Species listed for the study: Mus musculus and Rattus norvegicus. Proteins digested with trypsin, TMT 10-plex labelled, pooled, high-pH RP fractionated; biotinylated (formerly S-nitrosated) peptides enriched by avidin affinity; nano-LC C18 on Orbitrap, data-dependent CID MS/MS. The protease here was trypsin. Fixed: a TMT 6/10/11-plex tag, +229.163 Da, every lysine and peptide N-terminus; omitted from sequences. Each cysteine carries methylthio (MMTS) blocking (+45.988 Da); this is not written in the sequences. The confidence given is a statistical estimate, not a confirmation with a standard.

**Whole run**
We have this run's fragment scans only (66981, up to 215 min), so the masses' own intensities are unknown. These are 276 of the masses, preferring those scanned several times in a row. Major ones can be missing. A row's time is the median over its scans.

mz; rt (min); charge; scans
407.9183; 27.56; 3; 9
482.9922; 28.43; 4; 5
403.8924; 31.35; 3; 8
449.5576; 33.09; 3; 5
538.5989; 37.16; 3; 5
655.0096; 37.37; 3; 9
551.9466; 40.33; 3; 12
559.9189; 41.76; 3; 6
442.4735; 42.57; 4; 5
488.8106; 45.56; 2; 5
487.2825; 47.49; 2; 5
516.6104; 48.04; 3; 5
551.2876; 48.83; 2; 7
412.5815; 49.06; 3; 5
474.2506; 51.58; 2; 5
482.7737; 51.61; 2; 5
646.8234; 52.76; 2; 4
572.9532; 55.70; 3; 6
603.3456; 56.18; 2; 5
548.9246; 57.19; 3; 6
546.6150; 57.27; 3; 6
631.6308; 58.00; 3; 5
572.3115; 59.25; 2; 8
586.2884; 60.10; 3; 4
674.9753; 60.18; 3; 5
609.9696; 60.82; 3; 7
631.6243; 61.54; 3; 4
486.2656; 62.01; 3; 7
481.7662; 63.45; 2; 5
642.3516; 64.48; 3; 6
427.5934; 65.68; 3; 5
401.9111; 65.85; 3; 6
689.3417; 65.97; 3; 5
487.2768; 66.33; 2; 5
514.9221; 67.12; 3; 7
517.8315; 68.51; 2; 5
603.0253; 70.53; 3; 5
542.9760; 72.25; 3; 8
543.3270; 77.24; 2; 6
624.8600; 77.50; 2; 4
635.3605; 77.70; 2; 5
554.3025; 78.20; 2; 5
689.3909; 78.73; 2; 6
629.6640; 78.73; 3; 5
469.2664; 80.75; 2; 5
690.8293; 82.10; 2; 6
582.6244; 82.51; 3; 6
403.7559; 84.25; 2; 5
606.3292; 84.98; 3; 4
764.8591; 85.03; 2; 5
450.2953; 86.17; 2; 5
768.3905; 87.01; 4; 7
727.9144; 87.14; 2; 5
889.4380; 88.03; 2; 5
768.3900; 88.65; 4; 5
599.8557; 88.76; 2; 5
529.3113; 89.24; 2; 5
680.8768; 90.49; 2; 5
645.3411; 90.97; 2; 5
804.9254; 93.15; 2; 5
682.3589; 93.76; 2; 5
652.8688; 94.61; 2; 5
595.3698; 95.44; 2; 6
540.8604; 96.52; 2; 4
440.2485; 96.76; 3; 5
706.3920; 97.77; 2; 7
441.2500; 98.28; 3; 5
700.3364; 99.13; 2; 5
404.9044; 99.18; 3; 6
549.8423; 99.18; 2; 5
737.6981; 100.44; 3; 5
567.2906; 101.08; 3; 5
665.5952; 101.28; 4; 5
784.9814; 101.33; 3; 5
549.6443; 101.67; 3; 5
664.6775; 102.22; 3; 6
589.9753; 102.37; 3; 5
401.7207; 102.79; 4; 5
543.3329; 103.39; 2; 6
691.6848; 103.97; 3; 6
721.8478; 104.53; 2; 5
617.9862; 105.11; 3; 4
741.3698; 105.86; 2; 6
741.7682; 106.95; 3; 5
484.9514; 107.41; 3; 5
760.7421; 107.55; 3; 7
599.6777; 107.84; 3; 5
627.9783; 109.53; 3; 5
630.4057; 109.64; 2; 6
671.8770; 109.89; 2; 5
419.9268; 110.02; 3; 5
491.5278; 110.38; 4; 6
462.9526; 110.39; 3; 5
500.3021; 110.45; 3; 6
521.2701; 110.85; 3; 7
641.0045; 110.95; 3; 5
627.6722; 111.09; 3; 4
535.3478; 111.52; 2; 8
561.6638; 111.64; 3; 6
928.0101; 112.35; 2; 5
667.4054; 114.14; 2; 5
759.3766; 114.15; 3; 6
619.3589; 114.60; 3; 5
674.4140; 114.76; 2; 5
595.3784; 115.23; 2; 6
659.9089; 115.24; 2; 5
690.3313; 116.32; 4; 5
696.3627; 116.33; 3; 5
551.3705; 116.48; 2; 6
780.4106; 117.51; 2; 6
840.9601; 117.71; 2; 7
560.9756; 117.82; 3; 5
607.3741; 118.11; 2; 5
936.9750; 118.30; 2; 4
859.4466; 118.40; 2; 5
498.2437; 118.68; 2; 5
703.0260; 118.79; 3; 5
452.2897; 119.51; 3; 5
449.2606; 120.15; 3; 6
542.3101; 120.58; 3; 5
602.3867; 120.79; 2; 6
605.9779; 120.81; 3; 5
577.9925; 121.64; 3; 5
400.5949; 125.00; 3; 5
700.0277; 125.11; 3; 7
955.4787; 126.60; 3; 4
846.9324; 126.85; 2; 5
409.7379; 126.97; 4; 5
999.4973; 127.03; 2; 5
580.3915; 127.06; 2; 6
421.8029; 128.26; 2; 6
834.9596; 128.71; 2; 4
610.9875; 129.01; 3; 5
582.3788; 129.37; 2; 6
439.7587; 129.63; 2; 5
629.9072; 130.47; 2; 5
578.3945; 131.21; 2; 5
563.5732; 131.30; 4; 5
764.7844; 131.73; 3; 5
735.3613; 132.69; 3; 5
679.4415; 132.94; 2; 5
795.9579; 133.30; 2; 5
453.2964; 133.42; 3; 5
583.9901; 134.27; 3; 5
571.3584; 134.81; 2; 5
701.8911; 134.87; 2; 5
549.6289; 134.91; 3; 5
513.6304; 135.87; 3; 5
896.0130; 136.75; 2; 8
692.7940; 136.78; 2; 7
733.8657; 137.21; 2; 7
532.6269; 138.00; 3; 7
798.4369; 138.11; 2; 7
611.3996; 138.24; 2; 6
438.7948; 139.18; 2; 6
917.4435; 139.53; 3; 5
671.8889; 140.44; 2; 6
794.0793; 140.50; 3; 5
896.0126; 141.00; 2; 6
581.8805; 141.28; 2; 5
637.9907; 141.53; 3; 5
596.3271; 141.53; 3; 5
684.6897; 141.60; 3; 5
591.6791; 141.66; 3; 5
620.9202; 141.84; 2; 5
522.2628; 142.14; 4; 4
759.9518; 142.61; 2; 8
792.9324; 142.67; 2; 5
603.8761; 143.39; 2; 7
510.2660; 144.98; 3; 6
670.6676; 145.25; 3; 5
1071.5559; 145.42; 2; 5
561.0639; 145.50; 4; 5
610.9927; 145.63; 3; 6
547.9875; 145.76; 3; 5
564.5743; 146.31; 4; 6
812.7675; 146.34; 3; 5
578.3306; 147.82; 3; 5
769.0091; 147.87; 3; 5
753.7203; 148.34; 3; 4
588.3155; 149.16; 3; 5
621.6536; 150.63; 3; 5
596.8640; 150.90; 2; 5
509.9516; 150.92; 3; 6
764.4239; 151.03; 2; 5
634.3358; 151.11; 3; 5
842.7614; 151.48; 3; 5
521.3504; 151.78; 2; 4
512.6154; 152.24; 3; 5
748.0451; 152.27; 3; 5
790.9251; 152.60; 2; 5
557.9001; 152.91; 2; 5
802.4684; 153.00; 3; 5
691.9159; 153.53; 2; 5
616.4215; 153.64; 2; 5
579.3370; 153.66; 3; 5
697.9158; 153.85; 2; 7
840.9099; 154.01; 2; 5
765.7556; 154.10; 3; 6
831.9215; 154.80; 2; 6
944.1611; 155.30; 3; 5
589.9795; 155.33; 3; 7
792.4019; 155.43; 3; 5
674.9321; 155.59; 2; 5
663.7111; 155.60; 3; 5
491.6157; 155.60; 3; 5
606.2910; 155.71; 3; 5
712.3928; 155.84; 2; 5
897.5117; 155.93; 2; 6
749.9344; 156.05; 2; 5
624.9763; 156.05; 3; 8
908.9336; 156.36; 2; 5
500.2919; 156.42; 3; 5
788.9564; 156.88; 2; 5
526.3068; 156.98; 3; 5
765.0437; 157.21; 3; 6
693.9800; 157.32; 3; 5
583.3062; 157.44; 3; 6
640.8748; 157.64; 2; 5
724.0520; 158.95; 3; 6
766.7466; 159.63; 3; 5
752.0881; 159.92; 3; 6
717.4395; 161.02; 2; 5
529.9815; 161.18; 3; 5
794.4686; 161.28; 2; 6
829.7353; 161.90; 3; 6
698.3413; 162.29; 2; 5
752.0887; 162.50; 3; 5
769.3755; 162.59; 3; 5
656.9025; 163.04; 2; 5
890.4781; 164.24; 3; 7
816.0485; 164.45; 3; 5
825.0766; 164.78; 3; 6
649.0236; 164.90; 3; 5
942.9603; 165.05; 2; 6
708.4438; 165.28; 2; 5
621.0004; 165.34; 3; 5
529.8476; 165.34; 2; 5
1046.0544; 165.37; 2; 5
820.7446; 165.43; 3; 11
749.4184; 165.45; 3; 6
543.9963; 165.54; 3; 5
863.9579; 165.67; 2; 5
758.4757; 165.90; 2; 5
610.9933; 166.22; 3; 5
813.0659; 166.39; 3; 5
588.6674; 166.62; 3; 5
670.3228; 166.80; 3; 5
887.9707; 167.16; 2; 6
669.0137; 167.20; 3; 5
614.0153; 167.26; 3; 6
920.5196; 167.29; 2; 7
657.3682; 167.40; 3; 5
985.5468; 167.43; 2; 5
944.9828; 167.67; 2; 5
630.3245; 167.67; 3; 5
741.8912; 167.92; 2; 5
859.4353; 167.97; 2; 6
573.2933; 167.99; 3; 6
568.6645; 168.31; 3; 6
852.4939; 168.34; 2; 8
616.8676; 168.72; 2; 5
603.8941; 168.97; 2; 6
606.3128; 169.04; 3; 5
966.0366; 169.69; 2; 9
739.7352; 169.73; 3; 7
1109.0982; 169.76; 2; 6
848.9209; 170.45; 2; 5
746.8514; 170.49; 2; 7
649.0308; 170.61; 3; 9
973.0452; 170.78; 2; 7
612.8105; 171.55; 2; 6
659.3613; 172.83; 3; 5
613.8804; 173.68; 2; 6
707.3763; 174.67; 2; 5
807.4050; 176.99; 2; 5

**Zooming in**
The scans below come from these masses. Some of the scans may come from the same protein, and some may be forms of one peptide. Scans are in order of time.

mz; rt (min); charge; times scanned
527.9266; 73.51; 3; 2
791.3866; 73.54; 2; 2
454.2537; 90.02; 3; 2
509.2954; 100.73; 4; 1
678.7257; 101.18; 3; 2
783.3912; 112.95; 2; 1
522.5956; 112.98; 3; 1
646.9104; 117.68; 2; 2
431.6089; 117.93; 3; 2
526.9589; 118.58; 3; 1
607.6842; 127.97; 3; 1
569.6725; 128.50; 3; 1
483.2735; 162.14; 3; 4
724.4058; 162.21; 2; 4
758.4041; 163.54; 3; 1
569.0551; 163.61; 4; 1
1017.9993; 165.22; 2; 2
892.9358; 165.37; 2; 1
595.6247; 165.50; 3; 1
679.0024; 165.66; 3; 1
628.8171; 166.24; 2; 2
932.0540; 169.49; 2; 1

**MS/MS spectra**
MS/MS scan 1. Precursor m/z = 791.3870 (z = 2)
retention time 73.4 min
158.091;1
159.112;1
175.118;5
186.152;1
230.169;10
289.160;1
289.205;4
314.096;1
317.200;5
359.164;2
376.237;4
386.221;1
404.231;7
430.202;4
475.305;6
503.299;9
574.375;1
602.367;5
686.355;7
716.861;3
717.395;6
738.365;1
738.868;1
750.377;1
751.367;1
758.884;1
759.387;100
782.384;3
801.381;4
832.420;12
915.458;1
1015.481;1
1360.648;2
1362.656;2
Peak annotations:
158.091 → y1-NH3
175.118 → y1
230.169 → cleaved tag
289.160 → y2
289.205 → a1
317.200 → b1
359.164 → y3-NH3
376.237 → a2
386.221 → b2-H2O
404.231 → b2
475.305 → a3
503.299 → b3
574.375 → a4
602.367 → b4
686.355 → y6-CH4SO
717.395 → b5
759.387 → precursor-CH4SO++
782.384 → precursor-H2O++
801.381 → y7-CH4SO
832.420 → b6
915.458 → b7-CH4SO
Best match: SSVVDDM[Oxidation]VQSNR
Estimated confidence: 0.99
Protein: Inositol-3-phosphate synthase 1 (Isyna1, Q6AYK3, Rattus norvegicus)

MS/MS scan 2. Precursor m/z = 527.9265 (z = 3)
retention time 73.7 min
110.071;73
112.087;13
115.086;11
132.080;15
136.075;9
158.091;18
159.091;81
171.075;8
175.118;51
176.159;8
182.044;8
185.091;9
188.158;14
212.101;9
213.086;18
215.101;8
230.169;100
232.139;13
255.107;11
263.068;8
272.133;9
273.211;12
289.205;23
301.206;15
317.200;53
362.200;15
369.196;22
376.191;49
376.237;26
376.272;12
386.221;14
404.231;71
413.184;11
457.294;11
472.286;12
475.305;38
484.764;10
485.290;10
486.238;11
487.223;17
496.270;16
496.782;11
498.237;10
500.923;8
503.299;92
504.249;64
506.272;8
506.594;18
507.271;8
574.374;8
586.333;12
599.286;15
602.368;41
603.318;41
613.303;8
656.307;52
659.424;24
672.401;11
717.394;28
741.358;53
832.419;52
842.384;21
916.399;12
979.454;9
Same neutral mass as scan 1, at another charge and at about the same time. The peaks in common include scan 1's b1, b2, b3, b4, b5, b6 and y1.
Peak annotations:
112.087 → immonium R-NH3
158.091 → y1-NH3
175.118 → y1
215.101 → int. VD
230.169 → cleaved tag
263.068 → int. DM[Oxidation]
272.133 → y2-NH3
289.205 → a1
317.200 → b1
376.191 → y3
376.237 → a2
386.221 → b2-H2O
404.231 → b2
475.305 → a3
485.290 → b3-H2O
486.238 → y4-H2O
487.223 → y4-NH3
503.299 → b3
504.249 → y4
506.594 → precursor-CH4SO+++
574.374 → a4
602.368 → b4
603.318 → y5
717.394 → b5
832.419 → b6
979.454 → b7
Best match: SSVVDDM[Oxidation]VQSNR
Estimated confidence: 0.99
Protein: Inositol-3-phosphate synthase 1 (Isyna1, Q6AYK3, Rattus norvegicus)

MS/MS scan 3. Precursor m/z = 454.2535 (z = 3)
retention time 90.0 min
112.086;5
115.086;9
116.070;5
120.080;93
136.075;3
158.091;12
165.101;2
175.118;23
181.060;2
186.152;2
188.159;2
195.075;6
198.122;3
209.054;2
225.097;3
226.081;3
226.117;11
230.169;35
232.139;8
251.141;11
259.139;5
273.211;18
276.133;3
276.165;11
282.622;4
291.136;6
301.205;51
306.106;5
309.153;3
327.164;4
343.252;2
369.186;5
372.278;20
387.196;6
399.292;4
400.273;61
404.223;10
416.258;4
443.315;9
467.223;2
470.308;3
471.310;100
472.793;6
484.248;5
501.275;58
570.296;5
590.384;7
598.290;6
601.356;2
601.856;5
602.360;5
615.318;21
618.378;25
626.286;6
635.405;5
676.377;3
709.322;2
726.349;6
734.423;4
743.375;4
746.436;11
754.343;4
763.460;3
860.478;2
Peak annotations:
112.086 → immonium R-NH3
120.080 → immonium F
158.091 → y1-NH3
175.118 → y1
198.122 → int. PQ-CO
226.117 → int. PQ
230.169 → cleaved tag
251.141 → y4++
259.139 → y2-NH3
273.211 → a1
276.133 → int. FQ
276.165 → y2
301.205 → b1
309.153 → int. PQT-H2O
327.164 → int. PQT
372.278 → a2
387.196 → y3-NH3
400.273 → b2
404.223 → y3
443.315 → a3
471.310 → b3
484.248 → y4-NH3
501.275 → y4
590.384 → a4
598.290 → y5-NH3
615.318 → y5
618.378 → b4
726.349 → y6-NH3
743.375 → y6
746.436 → b5
860.478 → b6
Best match: AVAFQNPQTR
Estimated confidence: 0.99
Protein: Cytochrome b-c1 complex subunit 2, mitochondrial (Uqcrc2, P32551, Rattus norvegicus)

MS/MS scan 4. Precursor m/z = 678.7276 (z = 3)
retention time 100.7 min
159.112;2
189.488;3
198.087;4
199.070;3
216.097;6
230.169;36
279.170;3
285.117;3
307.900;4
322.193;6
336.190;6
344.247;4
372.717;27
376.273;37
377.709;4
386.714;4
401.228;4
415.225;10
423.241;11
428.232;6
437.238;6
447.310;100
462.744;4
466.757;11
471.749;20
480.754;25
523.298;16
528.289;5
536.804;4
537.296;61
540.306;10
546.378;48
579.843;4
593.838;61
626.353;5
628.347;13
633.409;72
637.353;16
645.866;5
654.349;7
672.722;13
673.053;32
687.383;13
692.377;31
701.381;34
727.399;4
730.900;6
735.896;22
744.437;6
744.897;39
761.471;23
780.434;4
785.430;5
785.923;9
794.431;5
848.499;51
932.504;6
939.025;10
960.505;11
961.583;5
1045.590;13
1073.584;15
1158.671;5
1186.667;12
Peak annotations:
198.087 → int. NT-H2O
216.097 → int. NT
230.169 → cleaved tag
279.170 → b3++
336.190 → b4++
376.273 → y1
377.709 → b5-H2O++
386.714 → b5++
428.232 → b6-H2O++
437.238 → b6++
447.310 → y2
471.749 → b7-H2O++
480.754 → b7++
528.289 → b8-H2O++
537.296 → b8++
540.306 → b3-NH3
546.378 → y3
593.838 → b9++
628.347 → b10-H2O++
633.409 → y4
637.353 → b10++
654.349 → b4-NH3
672.722 → precursor-H2O+++
673.053 → precursor-NH3+++
692.377 → b11-H2O++
701.381 → b11++
730.900 → y12-NH3++
735.896 → b12-H2O++
744.437 → y5-NH3
744.897 → b12++
761.471 → y5
785.430 → b13-H2O++
785.923 → b13-NH3++
794.431 → b13++
848.499 → y6
932.504 → a7
960.505 → b7
961.583 → y7
1045.590 → a8
1073.584 → b8
1158.671 → a9
1186.667 → b9
Best match: RGNNTTSLLSQSVAK
Estimated confidence: 0.99
Protein: Cytochrome b-c1 complex subunit 2, mitochondrial (Uqcrc2, P32551, Rattus norvegicus)

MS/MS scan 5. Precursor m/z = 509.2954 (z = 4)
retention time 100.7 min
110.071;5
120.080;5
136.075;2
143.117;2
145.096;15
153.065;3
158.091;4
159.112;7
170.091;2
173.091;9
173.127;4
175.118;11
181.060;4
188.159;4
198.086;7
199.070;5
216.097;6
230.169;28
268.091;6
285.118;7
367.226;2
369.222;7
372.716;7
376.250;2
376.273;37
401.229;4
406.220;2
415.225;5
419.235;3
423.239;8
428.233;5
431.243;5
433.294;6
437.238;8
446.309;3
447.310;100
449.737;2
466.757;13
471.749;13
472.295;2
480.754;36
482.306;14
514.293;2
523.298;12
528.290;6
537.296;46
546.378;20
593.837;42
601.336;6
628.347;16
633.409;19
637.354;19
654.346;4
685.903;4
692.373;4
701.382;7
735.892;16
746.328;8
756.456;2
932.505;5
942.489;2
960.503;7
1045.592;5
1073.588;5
Same neutral mass as scan 4, at another charge and at about the same time. Shared peaks include scan 4's b8++, b9++, b10++, b11++, y1, y2, y3 and y4.
Peak annotations:
198.086 → int. NT-H2O
216.097 → int. NT
230.169 → cleaved tag
376.273 → y1
428.233 → b6-H2O++
437.238 → b6++
447.310 → y2
471.749 → b7-H2O++
472.295 → y7-H2O++
480.754 → b7++
528.290 → b8-H2O++
537.296 → b8++
546.378 → y3
593.837 → b9++
628.347 → b10-H2O++
633.409 → y4
637.354 → b10++
654.346 → b4-NH3
692.373 → b11-H2O++
701.382 → b11++
735.892 → b12-H2O++
932.505 → a7
942.489 → b7-H2O
960.503 → b7
1045.592 → a8
1073.588 → b8
Best match: RGNNTTSLLSQSVAK
Estimated confidence: 0.99
Protein: Cytochrome b-c1 complex subunit 2, mitochondrial (Uqcrc2, P32551, Rattus norvegicus)

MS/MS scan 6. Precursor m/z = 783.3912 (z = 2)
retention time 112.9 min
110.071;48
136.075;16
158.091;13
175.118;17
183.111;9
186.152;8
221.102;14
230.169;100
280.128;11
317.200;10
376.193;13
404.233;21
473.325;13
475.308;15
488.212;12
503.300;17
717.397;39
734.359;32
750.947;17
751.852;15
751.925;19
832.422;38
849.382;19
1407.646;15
Compared with scan 2, this peptide measures about 15.99 Da lighter. The peaks in common include scan 2's b1, b2, b3, b5, b6, y1 and y3.
Peak annotations:
158.091 → y1-NH3
175.118 → y1
230.169 → cleaved tag
317.200 → b1
376.193 → y3
404.233 → b2
475.308 → a3
503.300 → b3
717.397 → b5
734.359 → y6
832.422 → b6
849.382 → y7
Best match: SSVVDDMVQSNR
Estimated confidence: 0.99
Protein: Inositol-3-phosphate synthase 1 (Isyna1, Q6AYK3, Rattus norvegicus)

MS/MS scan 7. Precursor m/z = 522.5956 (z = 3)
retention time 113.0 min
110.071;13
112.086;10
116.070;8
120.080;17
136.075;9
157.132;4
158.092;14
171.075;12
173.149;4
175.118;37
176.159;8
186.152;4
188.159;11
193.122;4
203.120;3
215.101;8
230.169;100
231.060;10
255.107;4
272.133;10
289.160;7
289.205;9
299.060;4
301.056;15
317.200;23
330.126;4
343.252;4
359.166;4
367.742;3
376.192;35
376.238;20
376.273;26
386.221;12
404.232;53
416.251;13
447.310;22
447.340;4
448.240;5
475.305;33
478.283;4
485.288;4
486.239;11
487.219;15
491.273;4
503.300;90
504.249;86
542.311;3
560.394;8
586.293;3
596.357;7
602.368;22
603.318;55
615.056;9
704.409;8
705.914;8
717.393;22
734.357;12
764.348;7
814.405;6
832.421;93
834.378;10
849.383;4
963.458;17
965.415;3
The same neutral mass as scan 6, in a different charge state and at about the same time. Shared peaks include scan 6's b2, b3, b5, b6, y1, y3, y6 and y7.
Peak annotations:
112.086 → immonium R-NH3
158.092 → y1-NH3
175.118 → y1
215.101 → int. VD
230.169 → cleaved tag
231.060 → int. DD
272.133 → y2-NH3
289.160 → y2
289.205 → a1
317.200 → b1
330.126 → int. VDD
359.166 → y3-NH3
376.192 → y3
376.238 → a2
386.221 → b2-H2O
404.232 → b2
475.305 → a3
485.288 → b3-H2O
486.239 → y4-H2O
487.219 → y4-NH3
503.300 → b3
504.249 → y4
586.293 → y5-NH3
602.368 → b4
603.318 → y5
717.393 → b5
734.357 → y6
814.405 → b6-H2O
832.421 → b6
849.383 → y7
963.458 → b7
Best match: SSVVDDMVQSNR
Estimated confidence: 0.99
Protein: Inositol-3-phosphate synthase 1 (Isyna1, Q6AYK3, Rattus norvegicus)

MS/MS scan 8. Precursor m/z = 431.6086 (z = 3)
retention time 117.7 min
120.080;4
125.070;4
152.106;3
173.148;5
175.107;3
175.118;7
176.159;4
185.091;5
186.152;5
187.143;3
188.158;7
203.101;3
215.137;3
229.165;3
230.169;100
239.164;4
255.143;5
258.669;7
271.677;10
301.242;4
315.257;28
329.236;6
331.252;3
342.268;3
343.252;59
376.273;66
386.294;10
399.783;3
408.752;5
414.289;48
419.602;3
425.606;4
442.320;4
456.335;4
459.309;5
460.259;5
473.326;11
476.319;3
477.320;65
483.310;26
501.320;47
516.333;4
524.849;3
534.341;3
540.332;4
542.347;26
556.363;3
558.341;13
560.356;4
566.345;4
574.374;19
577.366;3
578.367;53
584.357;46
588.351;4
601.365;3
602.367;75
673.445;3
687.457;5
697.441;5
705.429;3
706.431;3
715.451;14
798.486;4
Peak annotations:
175.107 → int. TT-CO
185.091 → int. TT-H2O
187.143 → int. TL-CO
203.101 → int. TT
215.137 → int. TL
230.169 → cleaved tag
239.164 → y2++
315.257 → a1
343.252 → b1
376.273 → y1
386.294 → a2
414.289 → b2
425.606 → precursor-H2O+++
459.309 → y2-H2O
473.326 → a3
477.320 → y2
483.310 → b3-H2O
501.320 → b3
560.356 → y3-H2O
574.374 → a4
578.367 → y3
584.357 → b4-H2O
602.367 → b4
673.445 → y4-H2O
687.457 → a5
697.441 → b5-H2O
715.451 → b5
798.486 → b6-H2O
Best match: LASTLTTK
Estimated confidence: 0.99
Protein: Cytochrome b-c1 complex subunit 2, mitochondrial (Uqcrc2, P32551, Rattus norvegicus)

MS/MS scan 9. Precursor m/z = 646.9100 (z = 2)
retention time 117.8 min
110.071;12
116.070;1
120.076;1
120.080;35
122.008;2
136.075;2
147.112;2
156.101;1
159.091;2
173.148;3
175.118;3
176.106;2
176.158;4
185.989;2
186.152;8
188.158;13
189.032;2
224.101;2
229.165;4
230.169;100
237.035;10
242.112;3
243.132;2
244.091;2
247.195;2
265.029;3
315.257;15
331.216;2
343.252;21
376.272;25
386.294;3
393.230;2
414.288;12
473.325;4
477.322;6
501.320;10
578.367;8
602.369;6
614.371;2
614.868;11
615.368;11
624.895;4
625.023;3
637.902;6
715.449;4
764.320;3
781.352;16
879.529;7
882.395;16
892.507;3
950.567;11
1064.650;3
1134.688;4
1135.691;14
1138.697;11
The same neutral mass as scan 8, in a different charge state and at about the same time. The peaks in common include that scan's b1, b2, b3, b4, b5, y1, y2 and y3.
Peak annotations:
230.169 → cleaved tag
315.257 → a1
343.252 → b1
376.272 → y1
386.294 → a2
414.288 → b2
473.325 → a3
477.322 → y2
501.320 → b3
578.367 → y3
602.369 → b4
637.902 → precursor-H2O++
715.449 → b5
879.529 → y6
950.567 → y7
Best match: LASTLTTK
Estimated confidence: 0.99
Protein: Cytochrome b-c1 complex subunit 2, mitochondrial (Uqcrc2, P32551, Rattus norvegicus)

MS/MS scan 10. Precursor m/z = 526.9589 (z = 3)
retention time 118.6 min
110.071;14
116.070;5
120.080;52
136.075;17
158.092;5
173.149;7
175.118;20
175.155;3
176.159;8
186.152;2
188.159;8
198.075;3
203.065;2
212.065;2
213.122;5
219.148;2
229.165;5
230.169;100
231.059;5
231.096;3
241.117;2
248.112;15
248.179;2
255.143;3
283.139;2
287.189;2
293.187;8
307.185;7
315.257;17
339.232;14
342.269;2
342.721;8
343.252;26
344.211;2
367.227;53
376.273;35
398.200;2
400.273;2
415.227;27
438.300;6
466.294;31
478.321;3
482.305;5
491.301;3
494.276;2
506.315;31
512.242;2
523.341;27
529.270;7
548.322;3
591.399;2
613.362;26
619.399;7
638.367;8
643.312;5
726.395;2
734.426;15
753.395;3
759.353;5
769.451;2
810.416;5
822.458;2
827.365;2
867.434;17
Peak annotations:
110.071 → immonium H
120.080 → immonium F
203.065 → int. DD-CO
230.169 → cleaved tag
231.059 → int. DD
307.185 → b3++
339.232 → a1
367.227 → b1
376.273 → y1
438.300 → a2
466.294 → b2
506.315 → y2-NH3
523.341 → y2
613.362 → b3
638.367 → y3
753.395 → y4
769.451 → b5
810.416 → y5
867.434 → y6
Best match: HVFVGGDDFK
Estimated confidence: 0.99
Protein: Inositol-3-phosphate synthase 1 (Isyna1, Q6AYK3, Rattus norvegicus)

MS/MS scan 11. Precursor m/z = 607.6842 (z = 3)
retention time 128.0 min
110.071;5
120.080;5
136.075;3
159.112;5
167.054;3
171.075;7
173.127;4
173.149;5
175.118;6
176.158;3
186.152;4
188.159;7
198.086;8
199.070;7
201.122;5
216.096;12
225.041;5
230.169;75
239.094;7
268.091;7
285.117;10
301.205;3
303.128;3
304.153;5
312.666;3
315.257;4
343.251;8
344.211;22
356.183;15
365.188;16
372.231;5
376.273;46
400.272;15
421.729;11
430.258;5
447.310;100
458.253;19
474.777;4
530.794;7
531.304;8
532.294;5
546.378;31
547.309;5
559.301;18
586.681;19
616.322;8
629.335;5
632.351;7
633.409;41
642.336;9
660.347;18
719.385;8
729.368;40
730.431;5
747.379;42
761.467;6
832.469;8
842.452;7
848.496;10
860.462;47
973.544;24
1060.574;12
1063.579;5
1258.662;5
Compared with scan 5, the neutral mass is about 213.12 Da lighter. Shared peaks include that scan's y1, y2, y3 and y4. Moved by the same mass: that scan's b7 to 747.379 (b5 here), b8 to 860.462 (b6 here).
Peak annotations:
173.127 → int. SL-CO
198.086 → int. NT-H2O
201.122 → int. SL
216.096 → int. NT
230.169 → cleaved tag
285.117 → int. SQS-H2O
303.128 → int. SQS
344.211 → b1
372.231 → y5-H2O++
376.273 → y1
430.258 → a2
447.310 → y2
458.253 → b2
531.304 → a3
546.378 → y3
559.301 → b3
632.351 → a4
633.409 → y4
642.336 → b4-H2O
660.347 → b4
719.385 → a5
729.368 → b5-H2O
747.379 → b5
761.467 → y5
832.469 → a6
842.452 → b6-H2O
848.496 → y6
860.462 → b6
973.544 → b7
1060.574 → b8
Best match: NNTTSLLSQSVAK
Estimated confidence: 0.99
Protein: Cytochrome b-c1 complex subunit 2, mitochondrial (Uqcrc2, P32551, Rattus norvegicus)

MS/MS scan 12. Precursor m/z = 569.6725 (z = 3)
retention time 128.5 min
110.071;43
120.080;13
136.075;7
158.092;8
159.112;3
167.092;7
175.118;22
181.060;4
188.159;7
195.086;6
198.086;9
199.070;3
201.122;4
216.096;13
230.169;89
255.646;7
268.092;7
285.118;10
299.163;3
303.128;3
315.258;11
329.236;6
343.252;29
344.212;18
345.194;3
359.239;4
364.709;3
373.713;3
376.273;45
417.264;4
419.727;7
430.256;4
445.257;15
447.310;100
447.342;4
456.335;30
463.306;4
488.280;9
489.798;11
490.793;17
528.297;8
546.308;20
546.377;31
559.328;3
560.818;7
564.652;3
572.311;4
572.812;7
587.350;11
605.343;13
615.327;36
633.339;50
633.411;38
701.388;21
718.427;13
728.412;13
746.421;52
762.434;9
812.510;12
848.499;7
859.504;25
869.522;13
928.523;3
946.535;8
Compared with scan 11, this peptide measures about 114.04 Da lighter. Shared peaks include that scan's b1, y1, y2, y3, y4 and y6. Shifted by that mass: scan 11's b3 to 445.257 (b2 here), b4 to 546.308 (b3 here), b5 to 633.339 (b4 here), b6 to 746.421 (b5 here), b7 to 859.504 (b6 here).
Peak annotations:
198.086 → int. SQ-H2O
201.122 → int. SL
216.096 → int. SQ
230.169 → cleaved tag
285.118 → int. SQS-H2O
303.128 → int. SQS
344.212 → b1
376.273 → y1
417.264 → a2
445.257 → b2
447.310 → y2
528.297 → b3-H2O
546.308 → b3
546.377 → y3
605.343 → a4
615.327 → b4-H2O
633.339 → b4
633.411 → y4
718.427 → a5
728.412 → b5-H2O
746.421 → b5
848.499 → y6
859.504 → b6
928.523 → b7-H2O
946.535 → b7
Best match: NTTSLLSQSVAK
Estimated confidence: 0.99
Protein: Cytochrome b-c1 complex subunit 2, mitochondrial (Uqcrc2, P32551, Rattus norvegicus)

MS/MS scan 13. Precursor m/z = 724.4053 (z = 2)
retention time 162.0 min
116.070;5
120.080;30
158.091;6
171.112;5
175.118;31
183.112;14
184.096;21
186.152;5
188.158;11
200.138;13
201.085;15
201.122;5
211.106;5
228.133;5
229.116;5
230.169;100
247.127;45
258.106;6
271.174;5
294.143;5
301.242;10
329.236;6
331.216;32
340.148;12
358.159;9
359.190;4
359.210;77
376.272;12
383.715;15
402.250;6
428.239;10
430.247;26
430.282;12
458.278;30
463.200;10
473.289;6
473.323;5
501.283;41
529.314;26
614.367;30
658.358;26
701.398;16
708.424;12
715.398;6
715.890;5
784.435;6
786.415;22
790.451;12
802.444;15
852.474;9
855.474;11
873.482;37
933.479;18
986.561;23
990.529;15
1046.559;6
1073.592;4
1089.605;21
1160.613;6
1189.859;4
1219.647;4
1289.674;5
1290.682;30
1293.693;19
Peak annotations:
120.080 → immonium F
158.091 → y1-NH3
175.118 → y1
230.169 → cleaved tag
271.174 → y2-NH3
331.216 → a1
359.210 → b1
430.282 → a2
458.278 → b2
529.314 → b3
658.358 → b4
715.398 → precursor-H2O++
715.890 → precursor-NH3++
786.415 → b5
790.451 → y6
933.479 → b6
990.529 → y8
1046.559 → b7
1089.605 → y9
1160.613 → b8
Best match: EVAEQFLNIR
Estimated confidence: 0.99
Protein: Cytochrome b-c1 complex subunit 2, mitochondrial (Uqcrc2, P32551, Rattus norvegicus)

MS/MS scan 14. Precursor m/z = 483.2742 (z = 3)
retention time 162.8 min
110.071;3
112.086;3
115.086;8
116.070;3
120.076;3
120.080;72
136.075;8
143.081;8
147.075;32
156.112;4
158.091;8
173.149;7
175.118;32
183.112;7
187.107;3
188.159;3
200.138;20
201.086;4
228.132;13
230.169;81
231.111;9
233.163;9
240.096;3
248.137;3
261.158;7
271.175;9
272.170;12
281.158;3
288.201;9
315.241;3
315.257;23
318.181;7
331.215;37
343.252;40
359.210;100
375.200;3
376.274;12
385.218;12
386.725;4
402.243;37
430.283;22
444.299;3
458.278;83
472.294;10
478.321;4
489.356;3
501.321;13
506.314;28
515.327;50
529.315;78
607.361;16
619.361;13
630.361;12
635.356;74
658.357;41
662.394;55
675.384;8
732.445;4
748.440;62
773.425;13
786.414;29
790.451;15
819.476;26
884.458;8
Same neutral mass as scan 13, in a different charge state. Shared peaks include that scan's b1, b2, b3, b4, b5, y1 and y6.
Peak annotations:
112.086 → immonium R-NH3
120.080 → immonium F
158.091 → y1-NH3
175.118 → y1
200.138 → int. LN-CO
201.086 → int. AE
228.132 → int. LN
230.169 → cleaved tag
233.163 → int. FL-CO
261.158 → int. FL
271.175 → y2-NH3
288.201 → y2
331.215 → a1
359.210 → b1
375.200 → int. FLN
385.218 → y3-NH3
402.243 → y3
430.283 → a2
458.278 → b2
501.321 → a3
515.327 → y4
529.315 → b3
630.361 → a4
658.357 → b4
662.394 → y5
773.425 → y6-NH3
786.414 → b5
790.451 → y6
Best match: EVAEQFLNIR
Estimated confidence: 0.99
Protein: Cytochrome b-c1 complex subunit 2, mitochondrial (Uqcrc2, P32551, Rattus norvegicus)

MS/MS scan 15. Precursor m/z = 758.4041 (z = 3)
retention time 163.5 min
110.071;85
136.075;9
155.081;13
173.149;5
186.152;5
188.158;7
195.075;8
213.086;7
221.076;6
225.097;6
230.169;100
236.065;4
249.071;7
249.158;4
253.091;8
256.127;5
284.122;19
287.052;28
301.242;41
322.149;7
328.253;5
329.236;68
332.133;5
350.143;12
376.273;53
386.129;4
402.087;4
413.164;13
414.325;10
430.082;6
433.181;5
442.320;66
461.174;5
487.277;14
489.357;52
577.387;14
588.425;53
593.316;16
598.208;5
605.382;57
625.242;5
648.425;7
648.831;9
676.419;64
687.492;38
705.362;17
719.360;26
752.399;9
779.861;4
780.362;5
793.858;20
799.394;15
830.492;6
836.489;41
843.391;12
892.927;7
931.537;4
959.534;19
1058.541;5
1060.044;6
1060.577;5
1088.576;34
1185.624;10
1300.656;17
Peak annotations:
110.071 → immonium H
136.075 → immonium Y
155.081 → int. PG
213.086 → int. PD
221.076 → int. CV-CO
225.097 → int. DH-CO
230.169 → cleaved tag
249.071 → int. CV
253.091 → int. DH
284.122 → int. PGE
301.242 → a1
329.236 → b1
350.143 → int. PDH
376.273 → y1
386.129 → int. HCV
402.087 → int. DHC
413.164 → int. PGEE
414.325 → a2
442.320 → b2
487.277 → y6++
489.357 → y2
577.387 → a3
588.425 → y3
593.316 → y8++
598.208 → int. PDHCV
605.382 → b3
625.242 → int. PGEEPD
648.425 → a4
648.831 → y9-H2O++
676.419 → b4
687.492 → y4
719.360 → b11++
752.399 → precursor-H2O+++
793.858 → b12++
799.394 → y12++
830.492 → b6
836.489 → y5
843.391 → b13++
892.927 → b14++
931.537 → a7
959.534 → b7
1060.577 → a8
1088.576 → b8
1185.624 → b9
1300.656 → b10
Best match: VLYAPGEEPDHCVVIK
Estimated confidence: 0.99
Protein: Inositol-3-phosphate synthase 1 (Isyna1, Q6AYK3, Rattus norvegicus)

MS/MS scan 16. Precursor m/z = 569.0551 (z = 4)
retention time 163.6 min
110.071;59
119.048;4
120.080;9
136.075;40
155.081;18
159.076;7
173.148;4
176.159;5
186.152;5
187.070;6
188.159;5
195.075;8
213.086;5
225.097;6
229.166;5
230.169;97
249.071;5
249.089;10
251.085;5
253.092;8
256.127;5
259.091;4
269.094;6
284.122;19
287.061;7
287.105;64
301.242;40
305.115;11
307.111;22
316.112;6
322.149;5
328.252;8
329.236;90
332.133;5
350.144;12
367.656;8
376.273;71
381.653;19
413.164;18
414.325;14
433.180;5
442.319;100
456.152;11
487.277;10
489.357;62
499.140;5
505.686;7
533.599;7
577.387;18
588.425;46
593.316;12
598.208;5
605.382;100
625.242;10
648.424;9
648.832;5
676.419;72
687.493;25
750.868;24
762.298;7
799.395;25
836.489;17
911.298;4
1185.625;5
Same neutral mass as scan 15, at another charge and at about the same time. The peaks in common include scan 15's y1, y2, y3, y4, y5, y6++, y8++ and y12++.
Peak annotations:
110.071 → immonium H
136.075 → immonium Y
155.081 → int. PG
159.076 → int. GE-CO
187.070 → int. GE
213.086 → int. PD
225.097 → int. DH-CO
230.169 → cleaved tag
249.071 → int. CV
253.092 → int. DH
259.091 → int. EE
284.122 → int. PGE
287.061 → int. HC
301.242 → a1
316.112 → int. GEE
329.236 → b1
350.144 → int. PDH
376.273 → y1
413.164 → int. PGEE
414.325 → a2
442.319 → b2
487.277 → y6++
489.357 → y2
499.140 → int. PDHC
577.387 → a3
588.425 → y3
593.316 → y8++
598.208 → int. PDHCV
605.382 → b3
625.242 → int. PGEEPD
648.424 → a4
648.832 → y9-H2O++
676.419 → b4
687.493 → y4
750.868 → y11++
799.395 → y12++
836.489 → y5
1185.625 → b9
Best match: VLYAPGEEPDHCVVIK
Estimated confidence: 0.99
Protein: Inositol-3-phosphate synthase 1 (Isyna1, Q6AYK3, Rattus norvegicus)

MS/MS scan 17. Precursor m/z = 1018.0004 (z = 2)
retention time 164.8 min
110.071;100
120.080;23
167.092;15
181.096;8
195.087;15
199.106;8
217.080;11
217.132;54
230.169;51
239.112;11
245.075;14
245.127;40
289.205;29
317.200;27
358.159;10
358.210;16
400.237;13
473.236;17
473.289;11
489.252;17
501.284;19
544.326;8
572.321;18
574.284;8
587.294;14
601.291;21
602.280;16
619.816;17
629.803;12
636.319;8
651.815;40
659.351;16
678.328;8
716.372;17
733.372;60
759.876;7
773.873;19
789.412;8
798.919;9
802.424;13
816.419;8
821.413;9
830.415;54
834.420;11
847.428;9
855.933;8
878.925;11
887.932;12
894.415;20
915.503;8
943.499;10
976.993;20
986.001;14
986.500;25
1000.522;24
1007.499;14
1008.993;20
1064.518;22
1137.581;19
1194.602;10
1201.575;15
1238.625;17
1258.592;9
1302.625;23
Peak annotations:
110.071 → immonium H
120.080 → immonium F
167.092 → int. GH-CO
181.096 → int. TP-H2O
195.087 → int. GH
199.106 → int. TP
217.080 → int. DE-CO
217.132 → int. PF-CO
230.169 → cleaved tag
239.112 → int. HT
245.075 → int. DE
245.127 → int. PF
289.205 → a1
317.200 → b1
358.159 → y3-H2O
358.210 → int. PFL
400.237 → b2-CH4SO
473.236 → int. PFLD
489.252 → y4
501.284 → b3-CH4SO
572.321 → b4-CH4SO
601.291 → b10++
602.280 → int. PFLDE
636.319 → b4
651.815 → b11++
659.351 → b5-CH4SO
716.372 → b6-CH4SO
733.372 → y6
773.873 → b13++
821.413 → b14-H2O++
830.415 → b14++
834.420 → y7
878.925 → b15-H2O++
887.932 → b15++
894.415 → b7
943.499 → b8-CH4SO
986.001 → precursor-CH4SO++
986.500 → precursor-CH4SO++ 13C
1000.522 → b9-CH4SO
1007.499 → b8
1008.993 → precursor-H2O++
1064.518 → b9
1137.581 → b10-CH4SO
1201.575 → b10
1238.625 → b11-CH4SO
1302.625 → b11
Best match: SM[Oxidation]TASGNLGHTPFLDEL
Estimated confidence: 0.99
Protein: Cytochrome b-c1 complex subunit 2, mitochondrial (Uqcrc2, P32551, Rattus norvegicus)

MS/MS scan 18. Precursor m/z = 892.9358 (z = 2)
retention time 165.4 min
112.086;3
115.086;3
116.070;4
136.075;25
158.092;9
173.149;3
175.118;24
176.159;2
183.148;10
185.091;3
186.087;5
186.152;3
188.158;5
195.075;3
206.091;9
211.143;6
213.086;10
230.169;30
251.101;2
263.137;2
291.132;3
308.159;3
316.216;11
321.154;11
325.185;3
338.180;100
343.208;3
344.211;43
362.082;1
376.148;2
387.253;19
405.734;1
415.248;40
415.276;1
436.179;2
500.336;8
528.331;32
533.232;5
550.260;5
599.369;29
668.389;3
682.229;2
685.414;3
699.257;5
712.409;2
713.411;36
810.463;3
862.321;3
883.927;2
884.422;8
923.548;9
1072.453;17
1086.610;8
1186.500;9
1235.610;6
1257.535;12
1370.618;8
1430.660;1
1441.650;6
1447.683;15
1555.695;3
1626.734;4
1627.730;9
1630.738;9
Peak annotations:
112.086 → immonium R-NH3
136.075 → immonium Y
158.092 → y1-NH3
175.118 → y1
183.148 → int. PL-CO
185.091 → int. PD-CO
186.087 → int. AN
211.143 → int. PL
213.086 → int. PD
230.169 → cleaved tag
316.216 → a1
321.154 → y2-NH3
325.185 → int. NPL
338.180 → y2
344.211 → b1
362.082 → int. CPD
376.148 → int. PDY
387.253 → a2
415.248 → b2
436.179 → y3-NH3
500.336 → a3
528.331 → b3
533.232 → y4-NH3
550.260 → y4
599.369 → b4
682.229 → y5-NH3
685.414 → a5
699.257 → y5
713.411 → b5
810.463 → b6
862.321 → y6
883.927 → precursor-H2O++
884.422 → precursor-NH3++
923.548 → b7
1072.453 → y8
1086.610 → b8
1186.500 → y9
1235.610 → b9
1257.535 → y10
1370.618 → y11
1430.660 → b11-NH3
1441.650 → y12
1447.683 → b11
Best match: NALANPLYCPDYR
Estimated confidence: 0.99
Protein: Cytochrome b-c1 complex subunit 2, mitochondrial (Uqcrc2, P32551, Rattus norvegicus)

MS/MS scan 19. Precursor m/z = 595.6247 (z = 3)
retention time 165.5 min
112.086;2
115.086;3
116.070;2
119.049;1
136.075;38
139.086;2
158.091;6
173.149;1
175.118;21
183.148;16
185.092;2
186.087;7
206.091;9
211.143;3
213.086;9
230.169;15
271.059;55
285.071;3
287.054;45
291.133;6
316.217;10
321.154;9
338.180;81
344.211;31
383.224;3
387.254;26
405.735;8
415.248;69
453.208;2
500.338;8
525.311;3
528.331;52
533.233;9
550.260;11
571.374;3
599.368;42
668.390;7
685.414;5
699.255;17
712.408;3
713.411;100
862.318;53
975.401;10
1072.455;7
The same neutral mass as scan 18, in a different charge state and at about the same time. The peaks in common include that scan's b4, b5, y1, y2, y4, y5, y6 and y8.
Peak annotations:
112.086 → immonium R-NH3
136.075 → immonium Y
158.091 → y1-NH3
175.118 → y1
183.148 → int. PL-CO
185.092 → int. PD-CO
186.087 → int. AN
211.143 → int. PL
213.086 → int. PD
230.169 → cleaved tag
316.217 → a1
321.154 → y2-NH3
338.180 → y2
344.211 → b1
387.254 → a2
415.248 → b2
453.208 → y3
500.338 → a3
528.331 → b3
533.233 → y4-NH3
550.260 → y4
571.374 → a4
599.368 → b4
685.414 → a5
699.255 → y5
713.411 → b5
862.318 → y6
975.401 → y7
1072.455 → y8
Best match: NALANPLYCPDYR
Estimated confidence: 0.99
Protein: Cytochrome b-c1 complex subunit 2, mitochondrial (Uqcrc2, P32551, Rattus norvegicus)

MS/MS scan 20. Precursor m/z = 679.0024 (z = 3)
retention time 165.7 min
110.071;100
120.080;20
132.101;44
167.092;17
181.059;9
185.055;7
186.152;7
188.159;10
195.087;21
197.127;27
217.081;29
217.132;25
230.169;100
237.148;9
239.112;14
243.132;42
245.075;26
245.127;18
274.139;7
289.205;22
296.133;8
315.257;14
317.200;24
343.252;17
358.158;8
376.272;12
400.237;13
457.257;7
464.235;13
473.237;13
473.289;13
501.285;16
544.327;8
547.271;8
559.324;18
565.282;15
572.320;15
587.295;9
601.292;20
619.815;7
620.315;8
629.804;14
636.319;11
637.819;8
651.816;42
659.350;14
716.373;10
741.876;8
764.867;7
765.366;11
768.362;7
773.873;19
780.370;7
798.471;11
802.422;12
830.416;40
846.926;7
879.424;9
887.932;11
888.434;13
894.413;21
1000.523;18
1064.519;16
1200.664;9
Same neutral mass as scan 17, at another charge. The peaks in common include that scan's b4, b7, b9, b10++, b11++, b13++, b14++ and b15++.
Peak annotations:
110.071 → immonium H
120.080 → immonium F
132.101 → y1
167.092 → int. GH-CO
195.087 → int. GH
217.081 → int. DE-CO
217.132 → int. PF-CO
230.169 → cleaved tag
239.112 → int. HT
243.132 → y2-H2O
245.075 → int. DE
245.127 → int. PF
289.205 → a1
296.133 → int. GHT
317.200 → b1
358.158 → y3-H2O
400.237 → b2-CH4SO
464.235 → b2
473.237 → int. PFLD
501.285 → b3-CH4SO
547.271 → b3-H2O
565.282 → b3
572.320 → b4-CH4SO
601.292 → b10++
636.319 → b4
651.816 → b11++
659.350 → b5-CH4SO
716.373 → b6-CH4SO
764.867 → b13-H2O++
765.366 → b13-NH3++
773.873 → b13++
780.370 → b6
830.416 → b14++
879.424 → b15-NH3++
887.932 → b15++
888.434 → b15++ 13C
894.413 → b7
1000.523 → b9-CH4SO
1064.519 → b9
Best match: SM[Oxidation]TASGNLGHTPFLDEL
Estimated confidence: 0.99
Protein: Cytochrome b-c1 complex subunit 2, mitochondrial (Uqcrc2, P32551, Rattus norvegicus)

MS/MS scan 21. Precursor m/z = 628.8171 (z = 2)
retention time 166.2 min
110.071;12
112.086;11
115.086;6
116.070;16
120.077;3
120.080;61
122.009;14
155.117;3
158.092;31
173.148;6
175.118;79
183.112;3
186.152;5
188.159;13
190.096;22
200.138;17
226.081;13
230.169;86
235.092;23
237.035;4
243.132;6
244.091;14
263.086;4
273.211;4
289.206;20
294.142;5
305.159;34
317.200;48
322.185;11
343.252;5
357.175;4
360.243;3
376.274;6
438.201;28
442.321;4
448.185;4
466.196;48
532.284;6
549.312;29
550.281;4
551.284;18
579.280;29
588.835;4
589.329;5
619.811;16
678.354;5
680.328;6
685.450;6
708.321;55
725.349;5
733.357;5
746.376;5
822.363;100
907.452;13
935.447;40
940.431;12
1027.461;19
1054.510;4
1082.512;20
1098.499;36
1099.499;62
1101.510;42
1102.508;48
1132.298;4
Peak annotations:
112.086 → immonium R-NH3
120.080 → immonium F
158.092 → y1-NH3
175.118 → y1
226.081 → int. EN-H2O
230.169 → cleaved tag
235.092 → int. CI-CO
243.132 → int. IE
244.091 → int. EN
263.086 → int. CI
289.206 → a1
305.159 → y2-NH3
317.200 → b1
322.185 → y2
357.175 → int. IEN
438.201 → a2
448.185 → b2-H2O
466.196 → b2
532.284 → y4-NH3
549.312 → y4
551.284 → a3
579.280 → b3
619.811 → precursor-H2O++
678.354 → y5
680.328 → a4
708.321 → b4
822.363 → b5
907.452 → a6
935.447 → b6
940.431 → y7
1082.512 → b7
Best match: SCIENIFR
Estimated confidence: 0.99
Protein: Inositol-3-phosphate synthase 1 (Isyna1, Q6AYK3, Rattus norvegicus)

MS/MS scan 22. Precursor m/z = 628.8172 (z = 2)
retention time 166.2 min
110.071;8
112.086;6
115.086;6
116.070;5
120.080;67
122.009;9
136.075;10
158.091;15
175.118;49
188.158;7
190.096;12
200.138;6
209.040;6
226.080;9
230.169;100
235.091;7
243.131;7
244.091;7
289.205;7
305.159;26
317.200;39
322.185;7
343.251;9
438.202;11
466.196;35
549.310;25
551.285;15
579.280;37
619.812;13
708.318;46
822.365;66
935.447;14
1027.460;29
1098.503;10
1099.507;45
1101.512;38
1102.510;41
Same precursor as scan 21 and at about the same time. The peaks in common include scan 21's b2, b3, b4, b5, b6, y1, y2 and y4.
Peak annotations:
112.086 → immonium R-NH3
120.080 → immonium F
158.091 → y1-NH3
175.118 → y1
226.080 → int. EN-H2O
230.169 → cleaved tag
243.131 → int. IE
244.091 → int. EN
289.205 → a1
305.159 → y2-NH3
317.200 → b1
322.185 → y2
438.202 → a2
466.196 → b2
549.310 → y4
551.285 → a3
579.280 → b3
619.812 → precursor-H2O++
708.318 → b4
822.365 → b5
935.447 → b6
Best match: SCIENIFR
Estimated confidence: 0.99
Protein: Inositol-3-phosphate synthase 1 (Isyna1, Q6AYK3, Rattus norvegicus)

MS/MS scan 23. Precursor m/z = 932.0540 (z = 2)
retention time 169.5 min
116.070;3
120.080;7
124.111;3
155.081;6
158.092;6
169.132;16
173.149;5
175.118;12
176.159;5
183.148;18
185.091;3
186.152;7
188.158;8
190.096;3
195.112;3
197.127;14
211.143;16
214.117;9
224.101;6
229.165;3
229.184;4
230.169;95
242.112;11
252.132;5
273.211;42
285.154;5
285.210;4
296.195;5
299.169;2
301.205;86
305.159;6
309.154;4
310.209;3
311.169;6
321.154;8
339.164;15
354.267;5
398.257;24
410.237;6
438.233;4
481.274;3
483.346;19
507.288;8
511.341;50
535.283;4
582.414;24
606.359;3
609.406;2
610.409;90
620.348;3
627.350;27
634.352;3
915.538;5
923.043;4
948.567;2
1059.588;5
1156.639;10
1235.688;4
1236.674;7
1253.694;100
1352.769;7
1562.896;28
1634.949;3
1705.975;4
Peak annotations:
120.080 → immonium F
155.081 → int. PG
158.092 → y1-NH3
169.132 → int. VP-CO
175.118 → y1
183.148 → int. PL-CO
185.091 → int. SP
195.112 → int. PP
197.127 → int. VP
211.143 → int. PL
214.117 → int. VN
224.101 → int. PGS-H2O
230.169 → cleaved tag
242.112 → int. PGS
252.132 → int. PPG
273.211 → a1
285.154 → int. VNA
296.195 → int. PVV
299.169 → int. NAL
301.205 → b1
305.159 → y2-NH3
310.209 → int. PLV
339.164 → int. PPGS
398.257 → b2
410.237 → int. PVVN
438.233 → int. PGSPV
481.274 → int. PVVNA
483.346 → a3
511.341 → b3
535.283 → int. PPGSPV
582.414 → a4
610.409 → b4
620.348 → y5
627.350 → y12++
915.538 → y8
923.043 → precursor-H2O++
948.567 → b8
1059.588 → y10
1156.639 → y11
1235.688 → y12-H2O
1236.674 → y12-NH3
1253.694 → y12
1352.769 → y13
1562.896 → y15
Best match: APLVPPGSPVVNALFR
Estimated confidence: 0.99
Protein: Inositol-3-phosphate synthase 1 (Isyna1, Q6AYK3, Rattus norvegicus)

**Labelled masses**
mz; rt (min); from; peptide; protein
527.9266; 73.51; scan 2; SSVVDDM[Oxidation]VQSNR; Isyna1
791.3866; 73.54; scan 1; SSVVDDM[Oxidation]VQSNR; Isyna1
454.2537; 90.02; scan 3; AVAFQNPQTR; Uqcrc2
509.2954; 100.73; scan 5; RGNNTTSLLSQSVAK; Uqcrc2
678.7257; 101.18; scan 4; RGNNTTSLLSQSVAK; Uqcrc2
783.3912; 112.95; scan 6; SSVVDDMVQSNR; Isyna1
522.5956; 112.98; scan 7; SSVVDDMVQSNR; Isyna1
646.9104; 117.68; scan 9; LASTLTTK; Uqcrc2
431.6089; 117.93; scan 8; LASTLTTK; Uqcrc2
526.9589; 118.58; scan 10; HVFVGGDDFK; Isyna1
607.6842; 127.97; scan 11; NNTTSLLSQSVAK; Uqcrc2
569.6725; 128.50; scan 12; NTTSLLSQSVAK; Uqcrc2
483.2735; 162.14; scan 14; EVAEQFLNIR; Uqcrc2
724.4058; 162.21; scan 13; EVAEQFLNIR; Uqcrc2
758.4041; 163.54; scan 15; VLYAPGEEPDHCVVIK; Isyna1
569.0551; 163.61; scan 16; VLYAPGEEPDHCVVIK; Isyna1
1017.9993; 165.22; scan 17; SM[Oxidation]TASGNLGHTPFLDEL; Uqcrc2
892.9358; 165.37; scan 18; NALANPLYCPDYR; Uqcrc2
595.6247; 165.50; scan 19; NALANPLYCPDYR; Uqcrc2
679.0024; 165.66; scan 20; SM[Oxidation]TASGNLGHTPFLDEL; Uqcrc2
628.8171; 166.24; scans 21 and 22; SCIENIFR; Isyna1
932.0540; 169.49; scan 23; APLVPPGSPVVNALFR; Isyna1

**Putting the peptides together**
- Scans 1, 2, 6, 7, 10, 15, 16, 21, 22 and 23: 5 peptides of Inositol-3-phosphate synthase 1 (Isyna1, Q6AYK3, Rattus norvegicus). These scans cover residues 296-305, 357-384, 466-481 and 484-491 of its 557 residues.
- Scans 3, 4, 5, 8, 9, 11, 12, 13, 14, 17, 18, 19 and 20: 8 peptides of Cytochrome b-c1 complex subunit 2, mitochondrial (Uqcrc2, P32551, Rattus norvegicus). These scans cover residues 84-91, 162-171, 183-195, 231-240, 300-314 and 436-452 of its 452 residues.